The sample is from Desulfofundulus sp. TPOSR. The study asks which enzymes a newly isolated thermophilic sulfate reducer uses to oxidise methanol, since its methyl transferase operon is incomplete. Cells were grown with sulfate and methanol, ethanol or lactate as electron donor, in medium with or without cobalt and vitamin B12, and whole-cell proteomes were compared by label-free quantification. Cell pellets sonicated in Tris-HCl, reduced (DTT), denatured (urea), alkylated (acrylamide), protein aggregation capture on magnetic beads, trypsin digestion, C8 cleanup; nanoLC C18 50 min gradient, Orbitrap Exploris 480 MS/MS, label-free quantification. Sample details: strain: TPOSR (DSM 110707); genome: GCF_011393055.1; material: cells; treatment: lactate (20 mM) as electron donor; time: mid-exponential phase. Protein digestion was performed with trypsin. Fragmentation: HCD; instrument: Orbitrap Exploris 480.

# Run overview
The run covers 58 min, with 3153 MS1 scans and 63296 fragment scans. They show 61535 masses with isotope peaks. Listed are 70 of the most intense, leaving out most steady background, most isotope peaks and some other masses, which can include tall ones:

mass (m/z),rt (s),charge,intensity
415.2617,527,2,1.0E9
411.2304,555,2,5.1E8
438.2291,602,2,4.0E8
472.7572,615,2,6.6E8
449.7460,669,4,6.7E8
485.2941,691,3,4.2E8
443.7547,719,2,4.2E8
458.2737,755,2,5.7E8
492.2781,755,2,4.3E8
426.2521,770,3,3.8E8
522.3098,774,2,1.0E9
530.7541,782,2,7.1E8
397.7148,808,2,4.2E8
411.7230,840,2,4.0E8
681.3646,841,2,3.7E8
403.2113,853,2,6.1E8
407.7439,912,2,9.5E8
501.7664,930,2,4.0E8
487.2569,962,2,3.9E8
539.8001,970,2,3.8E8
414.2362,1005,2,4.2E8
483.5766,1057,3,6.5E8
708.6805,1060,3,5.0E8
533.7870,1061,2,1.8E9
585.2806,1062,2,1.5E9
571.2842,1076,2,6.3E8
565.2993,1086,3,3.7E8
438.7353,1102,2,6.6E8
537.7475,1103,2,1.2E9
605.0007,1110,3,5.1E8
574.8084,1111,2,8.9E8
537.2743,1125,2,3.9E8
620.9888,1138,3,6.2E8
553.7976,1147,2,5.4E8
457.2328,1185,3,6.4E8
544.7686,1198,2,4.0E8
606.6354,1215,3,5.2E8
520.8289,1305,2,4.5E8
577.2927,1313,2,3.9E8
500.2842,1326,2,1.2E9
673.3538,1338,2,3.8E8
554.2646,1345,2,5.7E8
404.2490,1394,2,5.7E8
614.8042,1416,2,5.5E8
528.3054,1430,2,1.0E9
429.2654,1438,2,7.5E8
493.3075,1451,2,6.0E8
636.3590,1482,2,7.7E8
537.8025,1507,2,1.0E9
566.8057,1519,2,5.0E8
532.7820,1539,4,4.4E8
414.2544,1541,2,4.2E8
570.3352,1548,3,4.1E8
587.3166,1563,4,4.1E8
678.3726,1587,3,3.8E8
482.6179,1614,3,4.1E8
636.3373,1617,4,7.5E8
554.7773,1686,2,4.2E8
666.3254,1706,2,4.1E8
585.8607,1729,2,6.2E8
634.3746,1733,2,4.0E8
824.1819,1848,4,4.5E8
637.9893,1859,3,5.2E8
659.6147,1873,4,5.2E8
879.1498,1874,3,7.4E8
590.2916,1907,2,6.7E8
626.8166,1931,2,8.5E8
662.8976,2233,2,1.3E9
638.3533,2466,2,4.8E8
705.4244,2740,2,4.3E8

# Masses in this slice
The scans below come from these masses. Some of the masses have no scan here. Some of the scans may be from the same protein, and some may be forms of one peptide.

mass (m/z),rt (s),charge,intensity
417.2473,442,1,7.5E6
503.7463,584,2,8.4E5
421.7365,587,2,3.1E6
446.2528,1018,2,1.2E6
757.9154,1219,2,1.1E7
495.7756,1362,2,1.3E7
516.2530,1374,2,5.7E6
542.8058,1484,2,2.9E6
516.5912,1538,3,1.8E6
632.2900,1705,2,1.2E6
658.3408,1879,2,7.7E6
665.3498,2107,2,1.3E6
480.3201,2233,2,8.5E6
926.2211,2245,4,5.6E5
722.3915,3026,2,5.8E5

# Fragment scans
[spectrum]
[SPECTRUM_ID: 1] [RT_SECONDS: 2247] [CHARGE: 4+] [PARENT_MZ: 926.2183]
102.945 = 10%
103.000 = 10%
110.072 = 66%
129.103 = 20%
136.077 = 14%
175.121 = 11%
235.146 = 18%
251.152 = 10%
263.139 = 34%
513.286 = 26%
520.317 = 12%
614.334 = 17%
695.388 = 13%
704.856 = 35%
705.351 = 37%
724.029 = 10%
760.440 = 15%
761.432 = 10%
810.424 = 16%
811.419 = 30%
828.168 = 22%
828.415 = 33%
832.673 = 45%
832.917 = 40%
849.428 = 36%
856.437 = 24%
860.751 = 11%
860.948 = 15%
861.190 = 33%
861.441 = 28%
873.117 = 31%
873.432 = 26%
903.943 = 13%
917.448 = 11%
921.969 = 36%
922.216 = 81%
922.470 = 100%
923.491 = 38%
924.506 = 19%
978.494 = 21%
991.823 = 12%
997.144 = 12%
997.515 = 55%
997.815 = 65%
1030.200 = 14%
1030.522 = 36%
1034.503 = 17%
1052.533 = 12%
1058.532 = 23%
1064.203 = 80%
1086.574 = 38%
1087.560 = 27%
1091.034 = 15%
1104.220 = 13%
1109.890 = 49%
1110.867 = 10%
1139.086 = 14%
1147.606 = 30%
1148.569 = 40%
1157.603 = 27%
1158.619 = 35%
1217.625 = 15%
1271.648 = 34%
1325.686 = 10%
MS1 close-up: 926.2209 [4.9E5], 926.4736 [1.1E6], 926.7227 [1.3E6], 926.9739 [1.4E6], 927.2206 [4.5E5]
Peak assignments: 175.121: y1 +R | 760.440: y7 | 923.491: y8 +Y | 1086.574: y9 +Y | 1157.603: y10 +A | 1271.648: y11 +N | 704.856: y12 2+ +H | 997.144: y27 3+ | 1030.200: y28 3+ +V | 263.139: b2 +YV | 513.286: b4 +IH | 614.334: b5 +T | 1034.503: b19 2+ | 1091.034: b20 2+ +L | 1147.606: b21 2+ +L | 695.388: b6-H2O | 810.424: b15-H2O 2+ | 903.943: b17-NH3 2+ | 1139.086: b21-NH3 2+ | 235.146: a2 | 921.969: p-NH3 4+ | 110.072: imm(H) | 136.077: imm(Y) | 922.216: p-NH3 4+ 13C | 922.470: p-NH3 4+ 13C2
Interpretation: YVIHTVGPIWSGGNRGEDELLHNAYYNSLSLAR
Match confidence: high
Protein: O-acetyl-ADP-ribose deacetylase (GFC01_14830, A0A6N7IUC8, Desulfofundulus thermobenzoicus)

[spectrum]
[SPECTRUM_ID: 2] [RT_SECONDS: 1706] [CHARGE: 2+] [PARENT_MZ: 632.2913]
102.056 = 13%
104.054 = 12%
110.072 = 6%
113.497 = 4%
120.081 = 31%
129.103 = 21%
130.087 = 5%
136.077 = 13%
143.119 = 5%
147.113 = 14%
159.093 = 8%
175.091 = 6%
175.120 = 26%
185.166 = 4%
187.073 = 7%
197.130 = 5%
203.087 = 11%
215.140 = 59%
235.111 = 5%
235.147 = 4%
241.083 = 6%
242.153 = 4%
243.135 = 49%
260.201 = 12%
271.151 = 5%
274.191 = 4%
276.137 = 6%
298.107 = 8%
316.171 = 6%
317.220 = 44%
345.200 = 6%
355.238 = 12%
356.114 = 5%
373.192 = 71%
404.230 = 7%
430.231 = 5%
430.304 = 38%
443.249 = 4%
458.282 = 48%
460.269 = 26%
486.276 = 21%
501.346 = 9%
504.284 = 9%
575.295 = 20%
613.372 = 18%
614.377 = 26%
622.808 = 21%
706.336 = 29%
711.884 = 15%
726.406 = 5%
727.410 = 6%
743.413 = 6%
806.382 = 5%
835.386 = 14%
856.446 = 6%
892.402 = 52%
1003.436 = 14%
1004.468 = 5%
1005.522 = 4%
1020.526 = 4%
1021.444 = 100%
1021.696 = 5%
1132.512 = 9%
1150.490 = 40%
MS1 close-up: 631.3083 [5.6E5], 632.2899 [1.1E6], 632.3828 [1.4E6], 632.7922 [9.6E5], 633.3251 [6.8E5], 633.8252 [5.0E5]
Peak assignments: 175.120: y1 +R | 274.191: y2 +V | 460.269: y3 +W | 575.295: y4 +D | 706.336: y5 +M | 835.386: y6 +E | 892.402: y7 +G | 1021.444: y8 +E | 1150.490: y9 +E | 243.135: b2 +IE | 1003.436: y8-H2O | 215.140: a2 | 187.073: int(EG) | 102.056: imm(E) | 104.054: imm(M) | 159.093: imm(W)
Interpretation: IEEGEMDWVR
Match confidence: very high
Protein: DNA topoisomerase 1 (topA, A0A1M6EXT5, Desulfofundulus thermosubterraneus)

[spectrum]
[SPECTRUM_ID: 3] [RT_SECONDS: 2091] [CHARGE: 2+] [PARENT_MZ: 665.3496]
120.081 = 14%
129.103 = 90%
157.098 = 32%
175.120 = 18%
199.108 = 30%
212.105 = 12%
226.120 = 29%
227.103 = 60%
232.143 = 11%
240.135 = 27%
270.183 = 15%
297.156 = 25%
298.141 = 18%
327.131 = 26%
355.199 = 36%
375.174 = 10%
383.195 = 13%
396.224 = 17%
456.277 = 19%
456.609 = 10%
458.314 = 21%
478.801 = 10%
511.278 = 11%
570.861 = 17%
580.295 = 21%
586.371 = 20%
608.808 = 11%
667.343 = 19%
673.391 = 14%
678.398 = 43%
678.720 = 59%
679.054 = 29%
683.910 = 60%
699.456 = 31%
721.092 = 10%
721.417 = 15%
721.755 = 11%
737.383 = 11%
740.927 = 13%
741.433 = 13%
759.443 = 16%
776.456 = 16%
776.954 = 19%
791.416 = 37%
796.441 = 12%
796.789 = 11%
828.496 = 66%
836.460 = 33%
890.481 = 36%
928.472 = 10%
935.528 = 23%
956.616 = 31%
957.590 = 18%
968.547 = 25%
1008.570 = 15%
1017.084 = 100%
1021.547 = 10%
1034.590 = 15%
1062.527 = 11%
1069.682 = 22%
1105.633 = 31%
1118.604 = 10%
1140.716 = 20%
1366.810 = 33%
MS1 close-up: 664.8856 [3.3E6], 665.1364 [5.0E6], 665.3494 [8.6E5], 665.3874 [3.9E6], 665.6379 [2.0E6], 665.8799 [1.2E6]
Peak assignments: no ion series assigned
Interpretation: no reliable match

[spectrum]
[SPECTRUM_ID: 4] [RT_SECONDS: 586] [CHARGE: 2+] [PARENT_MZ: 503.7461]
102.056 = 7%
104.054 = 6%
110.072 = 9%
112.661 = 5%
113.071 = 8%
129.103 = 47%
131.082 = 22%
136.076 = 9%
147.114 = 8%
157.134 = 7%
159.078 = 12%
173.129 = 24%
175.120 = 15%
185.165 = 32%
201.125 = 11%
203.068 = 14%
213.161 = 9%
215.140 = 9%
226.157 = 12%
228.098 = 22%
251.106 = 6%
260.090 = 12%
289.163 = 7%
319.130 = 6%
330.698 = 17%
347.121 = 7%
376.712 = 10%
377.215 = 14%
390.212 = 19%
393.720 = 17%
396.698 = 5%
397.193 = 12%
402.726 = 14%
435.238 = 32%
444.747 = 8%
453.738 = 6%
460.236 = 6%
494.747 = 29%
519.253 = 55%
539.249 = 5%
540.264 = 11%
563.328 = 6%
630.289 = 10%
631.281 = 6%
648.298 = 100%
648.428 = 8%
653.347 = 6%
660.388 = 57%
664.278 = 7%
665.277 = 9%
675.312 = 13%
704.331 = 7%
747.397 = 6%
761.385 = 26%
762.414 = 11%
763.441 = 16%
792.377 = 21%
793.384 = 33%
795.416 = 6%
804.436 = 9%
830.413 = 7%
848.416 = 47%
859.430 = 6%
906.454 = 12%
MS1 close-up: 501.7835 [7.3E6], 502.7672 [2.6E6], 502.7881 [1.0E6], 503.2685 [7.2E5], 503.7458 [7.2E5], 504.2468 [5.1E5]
Peak assignments: 175.120: y1 +R | 289.163: y2 +N | 390.212: y3 +T | 519.253: y4 +E | 648.298: y5 +E | 761.385: y6 +L | 848.416: y7 +S | 159.078: b2 +GT | 630.289: y5-H2O | 830.413: y7-H2O | 228.098: b3-H2O | 131.082: a2 | 494.747: p-H2O 2+ | 102.056: imm(E)
Interpretation: GTSLEETNR
Match confidence: very high
Protein: Hydrophobic/amphiphilic exporter-1, HAE1 family (SAMN02745219_02166, A0A1M6I0K6, Desulfofundulus thermosubterraneus)

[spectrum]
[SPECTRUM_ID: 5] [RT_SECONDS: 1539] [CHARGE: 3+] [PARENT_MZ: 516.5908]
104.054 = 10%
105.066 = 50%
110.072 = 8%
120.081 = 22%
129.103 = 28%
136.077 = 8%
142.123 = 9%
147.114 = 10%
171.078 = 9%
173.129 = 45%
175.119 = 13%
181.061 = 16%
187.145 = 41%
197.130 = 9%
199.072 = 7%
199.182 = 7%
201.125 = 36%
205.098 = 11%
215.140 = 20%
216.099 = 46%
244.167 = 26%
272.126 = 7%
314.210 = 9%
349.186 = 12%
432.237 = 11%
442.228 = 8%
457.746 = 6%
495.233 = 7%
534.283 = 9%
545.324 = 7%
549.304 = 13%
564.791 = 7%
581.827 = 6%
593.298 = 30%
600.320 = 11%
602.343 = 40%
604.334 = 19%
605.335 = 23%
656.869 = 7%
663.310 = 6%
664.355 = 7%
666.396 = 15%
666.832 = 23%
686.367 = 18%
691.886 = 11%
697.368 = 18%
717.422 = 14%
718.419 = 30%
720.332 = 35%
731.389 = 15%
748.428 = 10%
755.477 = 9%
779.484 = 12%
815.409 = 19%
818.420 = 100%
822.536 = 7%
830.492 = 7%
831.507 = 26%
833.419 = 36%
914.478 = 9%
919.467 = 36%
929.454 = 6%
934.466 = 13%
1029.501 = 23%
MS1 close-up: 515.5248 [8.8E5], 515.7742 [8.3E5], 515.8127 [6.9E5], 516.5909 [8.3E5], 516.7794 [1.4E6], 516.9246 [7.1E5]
Peak assignments: 147.114: y1 +K | 244.167: y2 +P | 549.304: y5 +GFT | 686.367: y6 +H | 815.409: y7 +E | 914.478: y8 +V | 457.746: y8 2+ | 1029.501: y9 +D | 564.791: y10 2+ +V | 593.298: y11 2+ +G | 666.832: y12 2+ +F | 216.099: b2 +SQ | 129.103: y1-H2O | 199.072: b2-NH3 | 272.126: int(GVD) | 110.072: imm(H) | 120.081: imm(F)
Interpretation: SQFGVDVEHGFTPK
Match confidence: very high
Protein: DNA topoisomerase 1 (topA, A0A1M6EXT5, Desulfofundulus thermosubterraneus)

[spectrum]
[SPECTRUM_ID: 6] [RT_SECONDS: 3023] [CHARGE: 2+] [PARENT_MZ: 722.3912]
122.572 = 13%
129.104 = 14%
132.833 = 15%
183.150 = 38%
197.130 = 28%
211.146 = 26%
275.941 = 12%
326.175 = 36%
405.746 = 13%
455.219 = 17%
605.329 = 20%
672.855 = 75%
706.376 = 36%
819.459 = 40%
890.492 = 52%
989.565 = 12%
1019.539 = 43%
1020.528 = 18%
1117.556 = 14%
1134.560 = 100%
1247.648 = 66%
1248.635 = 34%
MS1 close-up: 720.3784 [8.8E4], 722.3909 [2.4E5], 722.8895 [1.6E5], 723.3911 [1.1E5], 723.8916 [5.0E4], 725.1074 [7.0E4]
Peak assignments: 706.376: y5 | 819.459: y6 +L | 890.492: y7 +A | 1019.539: y8 +E | 1134.560: y9 +D | 1247.648: y10 +L | 672.855: y11 2+ +P | 197.130: b2 +VP | 1117.556: y9-NH3 | 183.150: int(PL-CO) | 211.146: int(PL) | 326.175: int(PLD) | 455.219: int(PLDE)
Interpretation: VPLDEALAM[+15.9949]LWR[+14.0157]
Match confidence: low
Runners-up: VPLDEALAMLW[+15.9949]R[+14.0157] (very low)
The doubt is over which residue is modified.
Protein: ADP-ribose pyrophosphatase (SAMN02745219_03176, A0A1M6LKS8, Desulfofundulus thermosubterraneus)

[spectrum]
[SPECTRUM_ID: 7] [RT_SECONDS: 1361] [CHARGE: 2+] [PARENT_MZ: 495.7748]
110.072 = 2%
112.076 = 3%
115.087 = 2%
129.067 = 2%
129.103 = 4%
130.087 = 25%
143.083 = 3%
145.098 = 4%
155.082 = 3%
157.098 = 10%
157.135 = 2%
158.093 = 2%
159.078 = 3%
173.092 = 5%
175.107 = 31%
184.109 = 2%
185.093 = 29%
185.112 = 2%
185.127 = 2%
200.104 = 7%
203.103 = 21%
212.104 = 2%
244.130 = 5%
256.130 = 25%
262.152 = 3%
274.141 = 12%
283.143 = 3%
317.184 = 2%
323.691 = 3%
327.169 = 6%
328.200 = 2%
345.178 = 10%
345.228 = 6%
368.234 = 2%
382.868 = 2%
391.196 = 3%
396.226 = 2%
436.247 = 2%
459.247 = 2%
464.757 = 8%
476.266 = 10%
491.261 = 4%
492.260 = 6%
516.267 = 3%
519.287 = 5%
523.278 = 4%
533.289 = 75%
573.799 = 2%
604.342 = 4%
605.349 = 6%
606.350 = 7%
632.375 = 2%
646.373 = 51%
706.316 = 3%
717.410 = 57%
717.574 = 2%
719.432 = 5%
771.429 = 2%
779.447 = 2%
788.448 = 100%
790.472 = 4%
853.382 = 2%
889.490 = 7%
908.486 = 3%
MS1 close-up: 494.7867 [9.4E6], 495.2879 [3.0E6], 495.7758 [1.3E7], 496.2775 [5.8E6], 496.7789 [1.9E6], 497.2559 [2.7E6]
Peak assignments: 345.228: y3 +GLR | 476.266: y4 +M | 533.289: y5 +G | 646.373: y6 +L | 323.691: y6 2+ | 717.410: y7 +A | 788.448: y8 +A | 889.490: y9 +T | 203.103: b2 +TT | 274.141: b3 +A | 345.178: b4 +A | 158.093: y1-NH3 | 328.200: y3-NH3 | 516.267: y5-NH3 | 771.429: y8-NH3 | 436.247: y9-H2O 2+ | 185.093: b2-H2O | 256.130: b3-H2O | 327.169: b4-H2O | 175.107: a2 | 317.184: a4 | 115.087: int(AA-CO) | 143.083: int(AA) | 145.098: int(TA-CO) | 155.082: int(TA-H2O) | 173.092: int(TA) | 244.130: int(TAA)
Interpretation: TTAALGMGLR
Match confidence: very high
Protein: Cob(I)alamin adenosyltransferase (SAMN02745219_02116, A0A1M6HV51, Desulfofundulus thermosubterraneus)

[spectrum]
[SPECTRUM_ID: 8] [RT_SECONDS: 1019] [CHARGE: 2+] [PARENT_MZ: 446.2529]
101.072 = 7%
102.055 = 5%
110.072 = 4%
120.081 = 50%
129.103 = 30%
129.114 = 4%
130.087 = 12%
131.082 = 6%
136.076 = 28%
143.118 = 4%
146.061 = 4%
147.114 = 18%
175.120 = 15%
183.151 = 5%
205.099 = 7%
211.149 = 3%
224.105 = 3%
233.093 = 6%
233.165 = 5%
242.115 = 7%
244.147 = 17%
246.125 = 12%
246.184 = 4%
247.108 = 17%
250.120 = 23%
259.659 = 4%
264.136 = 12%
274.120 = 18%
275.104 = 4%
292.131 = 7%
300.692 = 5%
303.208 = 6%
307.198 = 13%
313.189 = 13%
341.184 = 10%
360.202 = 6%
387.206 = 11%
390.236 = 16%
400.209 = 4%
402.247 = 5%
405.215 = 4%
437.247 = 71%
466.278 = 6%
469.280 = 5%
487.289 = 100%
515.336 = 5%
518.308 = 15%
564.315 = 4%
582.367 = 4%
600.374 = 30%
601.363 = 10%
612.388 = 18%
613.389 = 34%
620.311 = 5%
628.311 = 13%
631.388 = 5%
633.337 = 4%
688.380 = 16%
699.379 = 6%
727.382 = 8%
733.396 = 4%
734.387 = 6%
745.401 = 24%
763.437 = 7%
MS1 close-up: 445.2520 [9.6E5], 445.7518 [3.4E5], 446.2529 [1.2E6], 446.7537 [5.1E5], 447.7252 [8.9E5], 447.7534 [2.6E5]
Peak assignments: 147.114: y1 +K | 246.184: y2 +V | 303.208: y3 +G | 390.236: y4 +S | 487.289: y5 +P | 244.147: y5 2+ | 600.374: y6 +L | 300.692: y6 2+ | 763.437: y7 +Y | 292.131: b2 +QY | 405.215: b3 +L | 745.401: b7 | 129.103: y1-H2O | 130.087: y1-NH3 | 469.280: y5-H2O | 582.367: y6-H2O | 274.120: b2-H2O | 275.104: b2-NH3 | 387.206: b3-H2O | 628.311: b6-H2O | 727.382: b7-H2O | 101.072: a1 | 264.136: a2 | 437.247: p-H2O 2+ | 224.105: int(PSG-H2O) | 242.115: int(PSG) | 341.184: int(PSGV) | 136.076: imm(Y)
Interpretation: QYLPSGVK
Match confidence: very high
Protein: Hydrophobic/amphiphilic exporter-1, HAE1 family (SAMN02745219_02166, A0A1M6I0K6, Desulfofundulus thermosubterraneus)

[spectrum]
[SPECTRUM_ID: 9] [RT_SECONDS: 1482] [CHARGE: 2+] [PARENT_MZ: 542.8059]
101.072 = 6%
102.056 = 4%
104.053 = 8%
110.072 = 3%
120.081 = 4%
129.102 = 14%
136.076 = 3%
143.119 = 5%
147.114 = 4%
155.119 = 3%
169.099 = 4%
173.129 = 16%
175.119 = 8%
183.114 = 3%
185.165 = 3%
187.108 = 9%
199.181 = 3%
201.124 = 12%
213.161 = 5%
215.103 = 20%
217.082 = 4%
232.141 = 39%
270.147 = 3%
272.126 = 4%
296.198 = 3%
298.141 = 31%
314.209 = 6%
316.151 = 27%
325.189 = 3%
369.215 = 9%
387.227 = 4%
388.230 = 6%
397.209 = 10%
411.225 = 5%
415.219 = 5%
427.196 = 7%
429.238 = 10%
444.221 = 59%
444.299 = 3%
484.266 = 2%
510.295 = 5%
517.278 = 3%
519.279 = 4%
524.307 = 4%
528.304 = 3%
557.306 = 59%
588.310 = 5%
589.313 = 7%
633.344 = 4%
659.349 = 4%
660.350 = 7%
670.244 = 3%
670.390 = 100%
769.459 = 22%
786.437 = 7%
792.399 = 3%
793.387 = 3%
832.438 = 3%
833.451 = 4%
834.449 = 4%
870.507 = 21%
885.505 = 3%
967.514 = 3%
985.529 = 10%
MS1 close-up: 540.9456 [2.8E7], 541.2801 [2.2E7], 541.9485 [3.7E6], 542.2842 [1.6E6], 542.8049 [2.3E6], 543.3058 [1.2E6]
Peak assignments: 175.119: y1 +R | 232.141: y2 +G | 444.221: y4 +PN[+0.9840] | 557.306: y5 +L | 670.390: y6 +L | 769.459: y7 +V | 870.507: y8 +T | 985.529: y9 +D | 215.103: b2 +VD | 316.151: b3 +T | 415.219: b4 +V | 528.304: b5 +L | 427.196: y4-NH3 | 967.514: y9-H2O | 484.266: y9-H2O 2+ | 298.141: b3-H2O | 397.209: b4-H2O | 510.295: b5-H2O | 187.108: a2 | 387.227: a4 | 173.129: int(TV-CO) | 183.114: int(TV-H2O) | 185.165: int(VL-CO) | 201.124: int(TV) | 213.161: int(VL) | 217.082: int(DT) | 296.198: int(TVL-H2O) | 314.209: int(TVL) | 429.238: int(DTVL)
Interpretation: VDTVLLPN[+0.9840]GR
Match confidence: very high
Protein: ADP-ribose pyrophosphatase (SAMN02745219_03176, A0A1M6LKS8, Desulfofundulus thermosubterraneus)

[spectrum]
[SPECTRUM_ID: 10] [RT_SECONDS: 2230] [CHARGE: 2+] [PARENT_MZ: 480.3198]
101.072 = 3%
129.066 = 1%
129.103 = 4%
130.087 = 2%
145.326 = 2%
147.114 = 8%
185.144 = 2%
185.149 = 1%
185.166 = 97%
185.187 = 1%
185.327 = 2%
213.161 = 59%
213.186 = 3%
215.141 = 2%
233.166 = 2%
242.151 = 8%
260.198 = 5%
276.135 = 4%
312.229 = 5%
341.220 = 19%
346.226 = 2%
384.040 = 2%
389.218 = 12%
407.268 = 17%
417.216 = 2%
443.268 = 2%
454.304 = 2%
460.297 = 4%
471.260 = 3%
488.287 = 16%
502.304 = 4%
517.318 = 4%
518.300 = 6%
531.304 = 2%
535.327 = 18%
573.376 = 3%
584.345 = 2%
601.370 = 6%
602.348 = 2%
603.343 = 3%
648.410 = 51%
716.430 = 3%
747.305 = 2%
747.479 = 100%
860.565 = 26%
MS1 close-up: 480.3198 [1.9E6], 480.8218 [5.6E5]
Peak assignments: 147.114: y1 +K | 260.198: y2 +I | 407.268: y3 +F | 535.327: y4 +Q | 648.410: y5 +L | 747.479: y6 +V | 860.565: y7 +L | 213.161: b2 +VL | 312.229: b3 +V | 129.103: y1-H2O | 130.087: y1-NH3 | 517.318: y4-H2O | 518.300: y4-NH3 | 185.166: a2 | 242.151: int(LQ) | 276.135: int(QF) | 341.220: int(VLQ) | 389.218: int(LQF) | 454.304: int(LVLQ) | 488.287: int(VLQF) | 502.304: int(LQFI) | 101.072: imm(Q)
Interpretation: VLVLQFIK
Match confidence: very high
Protein: Cob(I)alamin adenosyltransferase (SAMN02745219_02116, A0A1M6HV51, Desulfofundulus thermosubterraneus)

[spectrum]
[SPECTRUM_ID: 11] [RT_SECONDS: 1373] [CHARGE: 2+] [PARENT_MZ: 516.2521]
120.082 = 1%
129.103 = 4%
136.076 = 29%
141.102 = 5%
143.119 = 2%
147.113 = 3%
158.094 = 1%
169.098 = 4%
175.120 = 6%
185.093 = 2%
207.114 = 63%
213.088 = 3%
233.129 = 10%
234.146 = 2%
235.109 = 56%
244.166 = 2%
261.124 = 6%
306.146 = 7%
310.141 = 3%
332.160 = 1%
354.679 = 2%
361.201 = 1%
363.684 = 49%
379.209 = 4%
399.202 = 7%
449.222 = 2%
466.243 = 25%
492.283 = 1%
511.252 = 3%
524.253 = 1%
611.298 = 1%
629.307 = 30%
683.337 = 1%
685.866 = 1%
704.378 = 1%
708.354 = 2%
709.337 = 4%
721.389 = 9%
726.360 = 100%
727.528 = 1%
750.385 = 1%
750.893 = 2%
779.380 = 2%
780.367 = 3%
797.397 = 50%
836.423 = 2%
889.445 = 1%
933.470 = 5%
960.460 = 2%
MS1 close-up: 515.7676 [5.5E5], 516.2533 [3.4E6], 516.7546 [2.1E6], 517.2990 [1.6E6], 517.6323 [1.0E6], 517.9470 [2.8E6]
Peak assignments: 175.120: y1 +R | 379.209: y3 +GF | 466.243: y4 +S | 629.307: y5 +Y | 726.360: y6 +P | 363.684: y6 2+ | 797.397: y7 +A | 399.202: y7 2+ | 960.460: y8 +Y | 235.109: b2 +AY | 306.146: b3 +A | 158.094: y1-NH3 | 361.201: y3-H2O | 611.298: y5-H2O | 708.354: y6-H2O | 709.337: y6-NH3 | 354.679: y6-H2O 2+ | 779.380: y7-H2O | 780.367: y7-NH3 | 207.114: a2 | 141.102: int(AP-CO) | 169.098: int(AP) | 233.129: int(PY-CO) | 261.124: int(PY) | 332.160: int(YAP) | 120.082: imm(F) | 136.076: imm(Y)
Interpretation: AYAPYSGFR
Match confidence: very high
Protein: Cytidine deaminase (SAMN02745219_00050, A0A1M6A967, Desulfofundulus thermosubterraneus)

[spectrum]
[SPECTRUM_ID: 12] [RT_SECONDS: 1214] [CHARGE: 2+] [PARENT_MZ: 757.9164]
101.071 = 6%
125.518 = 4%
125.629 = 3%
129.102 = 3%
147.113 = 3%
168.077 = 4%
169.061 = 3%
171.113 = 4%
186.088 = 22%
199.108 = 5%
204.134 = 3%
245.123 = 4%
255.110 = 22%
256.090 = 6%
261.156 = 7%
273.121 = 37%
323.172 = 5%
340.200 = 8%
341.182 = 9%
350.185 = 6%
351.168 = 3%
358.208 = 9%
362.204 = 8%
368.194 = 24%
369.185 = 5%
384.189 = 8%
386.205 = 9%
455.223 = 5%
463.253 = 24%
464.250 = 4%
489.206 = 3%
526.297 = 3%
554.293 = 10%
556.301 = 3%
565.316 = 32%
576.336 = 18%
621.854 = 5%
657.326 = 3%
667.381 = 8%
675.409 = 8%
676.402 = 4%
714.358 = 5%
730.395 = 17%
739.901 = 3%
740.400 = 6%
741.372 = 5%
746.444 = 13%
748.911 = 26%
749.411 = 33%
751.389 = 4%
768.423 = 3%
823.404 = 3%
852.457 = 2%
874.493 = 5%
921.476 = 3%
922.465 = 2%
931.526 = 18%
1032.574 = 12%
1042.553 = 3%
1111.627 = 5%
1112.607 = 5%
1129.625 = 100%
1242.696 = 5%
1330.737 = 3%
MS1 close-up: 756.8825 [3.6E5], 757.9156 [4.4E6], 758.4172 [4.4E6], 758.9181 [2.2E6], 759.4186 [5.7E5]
Peak assignments: 147.113: y1 +K | 204.134: y2 +G | 261.156: y3 +G | 362.204: y4 +T | 463.253: y5 +T | 576.336: y6 +I | 675.409: y7 +V | 746.444: y8 +A | 874.493: y9 +Q | 931.526: y10 +G | 1032.574: y11 +T | 1129.625: y12 +P | 565.316: y12 2+ | 1242.696: y13 +L | 621.854: y13 2+ | 186.088: b2 +QG | 273.121: b3 +S | 386.205: b4 +L | 129.102: y1-H2O | 1111.627: y12-H2O | 1112.607: y12-NH3 | 168.077: b2-H2O | 169.061: b2-NH3 | 255.110: b3-H2O | 256.090: b3-NH3 | 368.194: b4-H2O | 823.404: b9-NH3 | 921.476: b10-H2O | 922.465: b10-NH3 | 101.071: a1 | 245.123: a3 | 358.208: a4 | 748.911: p-H2O 2+ | 749.411: p-NH3 2+ | 171.113: int(AV) | 199.108: int(PT) | 384.189: int(PTGQ) | 455.223: int(PTGQA) | 554.293: int(PTGQAV)
Interpretation: QGSLPTGQAVITTGGK
Match confidence: very high
Protein: O-acetyl-ADP-ribose deacetylase (GFC01_14830, A0A6N7IUC8, Desulfofundulus thermobenzoicus)

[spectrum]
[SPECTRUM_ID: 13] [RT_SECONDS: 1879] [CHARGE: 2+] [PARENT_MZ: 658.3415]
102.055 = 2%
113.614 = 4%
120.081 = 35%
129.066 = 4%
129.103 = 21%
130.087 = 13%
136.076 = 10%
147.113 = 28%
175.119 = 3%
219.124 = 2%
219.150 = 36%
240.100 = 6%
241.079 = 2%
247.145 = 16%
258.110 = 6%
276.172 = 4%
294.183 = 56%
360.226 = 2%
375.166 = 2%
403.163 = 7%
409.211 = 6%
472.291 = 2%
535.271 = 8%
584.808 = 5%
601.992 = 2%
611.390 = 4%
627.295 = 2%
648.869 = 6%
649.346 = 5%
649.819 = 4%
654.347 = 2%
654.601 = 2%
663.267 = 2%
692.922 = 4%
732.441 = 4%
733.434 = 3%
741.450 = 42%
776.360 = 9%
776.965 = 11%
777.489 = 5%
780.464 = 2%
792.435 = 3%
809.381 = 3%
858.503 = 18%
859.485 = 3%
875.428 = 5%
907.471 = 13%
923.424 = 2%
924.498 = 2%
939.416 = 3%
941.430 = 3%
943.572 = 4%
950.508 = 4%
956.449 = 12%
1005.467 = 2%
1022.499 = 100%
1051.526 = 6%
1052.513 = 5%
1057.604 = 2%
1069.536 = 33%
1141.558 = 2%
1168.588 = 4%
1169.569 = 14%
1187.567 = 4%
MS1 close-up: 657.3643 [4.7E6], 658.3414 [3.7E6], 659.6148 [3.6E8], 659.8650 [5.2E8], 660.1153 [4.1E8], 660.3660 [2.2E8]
Peak assignments: 147.113: y1 +K | 294.183: y2 +F | 409.211: y3 +D | 809.381: y6 +RED | 956.449: y7 +F | 1069.536: y8 +L | 535.271: y8 2+ | 584.808: y9 2+ +V | 247.145: b2 +FV | 360.226: b3 +L | 907.471: b7 | 1022.499: b8 +D | 1169.569: b9 +F | 129.103: y1-H2O | 130.087: y1-NH3 | 276.172: y2-H2O | 939.416: y7-NH3 | 1051.526: y8-H2O | 1052.513: y8-NH3 | 1005.467: b8-NH3 | 219.150: a2 | 102.055: imm(E) | 120.081: imm(F)
Interpretation: FVLFREDDFK
Match confidence: very high
Protein: O-acetyl-ADP-ribose deacetylase (GFC01_14830, A0A6N7IUC8, Desulfofundulus thermobenzoicus)

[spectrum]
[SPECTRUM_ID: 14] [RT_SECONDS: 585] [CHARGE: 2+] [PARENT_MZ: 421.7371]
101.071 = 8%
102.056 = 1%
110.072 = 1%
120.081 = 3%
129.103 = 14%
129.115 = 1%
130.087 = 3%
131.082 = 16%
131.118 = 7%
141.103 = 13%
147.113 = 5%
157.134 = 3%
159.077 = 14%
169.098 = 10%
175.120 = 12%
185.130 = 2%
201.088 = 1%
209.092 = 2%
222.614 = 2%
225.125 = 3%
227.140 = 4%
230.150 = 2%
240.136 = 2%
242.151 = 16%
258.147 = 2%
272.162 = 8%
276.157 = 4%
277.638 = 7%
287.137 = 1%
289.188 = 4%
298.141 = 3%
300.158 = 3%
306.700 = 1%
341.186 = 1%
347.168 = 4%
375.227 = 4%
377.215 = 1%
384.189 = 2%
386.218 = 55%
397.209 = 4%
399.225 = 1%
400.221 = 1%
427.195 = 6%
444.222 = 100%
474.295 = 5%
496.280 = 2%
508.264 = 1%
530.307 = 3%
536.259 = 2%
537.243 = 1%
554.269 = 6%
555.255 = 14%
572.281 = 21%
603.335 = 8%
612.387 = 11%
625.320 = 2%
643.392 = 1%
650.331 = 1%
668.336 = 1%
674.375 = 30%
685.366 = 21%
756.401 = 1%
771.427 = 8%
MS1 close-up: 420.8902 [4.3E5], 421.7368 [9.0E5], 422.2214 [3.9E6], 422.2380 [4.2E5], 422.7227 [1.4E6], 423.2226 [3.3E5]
Peak assignments: 147.113: y1 +K | 276.157: y2 +E | 375.227: y3 +V | 474.295: y4 +V | 603.335: y5 +E | 674.375: y6 +A | 771.427: y7 +P | 386.218: y7 2+ | 169.098: b2 +AP | 240.136: b3 +A | 129.103: y1-H2O | 130.087: y1-NH3 | 258.147: y2-H2O | 377.215: y7-H2O 2+ | 141.103: a2 | 298.141: int(PAE) | 300.158: int(AEV) | 397.209: int(PAEV) | 399.225: int(AEVV) | 496.280: int(PAEVV) | 625.320: int(PAEVVE) | 102.056: imm(E)
Interpretation: APAEVVEK
Match confidence: very high
Protein: Valine--tRNA ligase (valS, A0A1M6FKP0, Desulfofundulus thermosubterraneus)

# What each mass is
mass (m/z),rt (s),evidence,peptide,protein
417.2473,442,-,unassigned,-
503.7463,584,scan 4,GTSLEETNR,"Hydrophobic/amphiphilic exporter-1, HAE1 family (A0A1M6I0K6)"
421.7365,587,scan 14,APAEVVEK,valS
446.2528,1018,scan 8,QYLPSGVK,"Hydrophobic/amphiphilic exporter-1, HAE1 family (A0A1M6I0K6)"
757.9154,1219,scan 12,QGSLPTGQAVITTGGK,O-acetyl-ADP-ribose deacetylase (A0A6N7IUC8)
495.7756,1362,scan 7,TTAALGMGLR,Cob(I)alamin adenosyltransferase (A0A1M6HV51)
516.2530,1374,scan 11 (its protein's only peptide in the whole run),AYAPYSGFR,Cytidine deaminase (A0A1M6A967) (rests on one peptide)
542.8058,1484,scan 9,VDTVLLPN[+0.9840]GR,ADP-ribose pyrophosphatase (A0A1M6LKS8)
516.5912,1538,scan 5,SQFGVDVEHGFTPK,topA
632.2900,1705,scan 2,IEEGEMDWVR,topA
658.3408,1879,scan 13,FVLFREDDFK,O-acetyl-ADP-ribose deacetylase (A0A6N7IUC8)
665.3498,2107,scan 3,unassigned,-
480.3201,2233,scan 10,VLVLQFIK,Cob(I)alamin adenosyltransferase (A0A1M6HV51)
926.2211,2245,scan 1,YVIHTVGPIWSGGNRGEDELLHNAYYNSLSLAR,O-acetyl-ADP-ribose deacetylase (A0A6N7IUC8)
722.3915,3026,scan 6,VPLDEALAM[+15.9949]LWR[+14.0157] (site uncertain),ADP-ribose pyrophosphatase (A0A1M6LKS8)

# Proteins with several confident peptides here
- Scans 1, 12 and 13: 3 peptides of O-acetyl-ADP-ribose deacetylase (GFC01_14830, A0A6N7IUC8, Desulfofundulus thermobenzoicus). These scans cover residues 62-77, 82-114 and 161-170 of its 185 residues.
- Scans 2 and 5: 2 peptides of DNA topoisomerase 1 (topA, A0A1M6EXT5, Desulfofundulus thermosubterraneus). These scans cover residues 40-53 and 537-546 of its 747 residues.
- Scans 4 and 8: 2 peptides of Hydrophobic/amphiphilic exporter-1, HAE1 family (SAMN02745219_02166, A0A1M6I0K6, Desulfofundulus thermosubterraneus). These scans cover residues 117-124 and 585-593 of its 1054 residues.
- Scans 6 and 9: 2 peptides of ADP-ribose pyrophosphatase (SAMN02745219_03176, A0A1M6LKS8, Desulfofundulus thermosubterraneus). These scans cover residues 25-34 and 148-159 of its 183 residues.
- Scans 7 and 10: 2 peptides of Cob(I)alamin adenosyltransferase (SAMN02745219_02116, A0A1M6HV51, Desulfofundulus thermosubterraneus). These scans cover residues 19-28 and 36-43 of its 177 residues.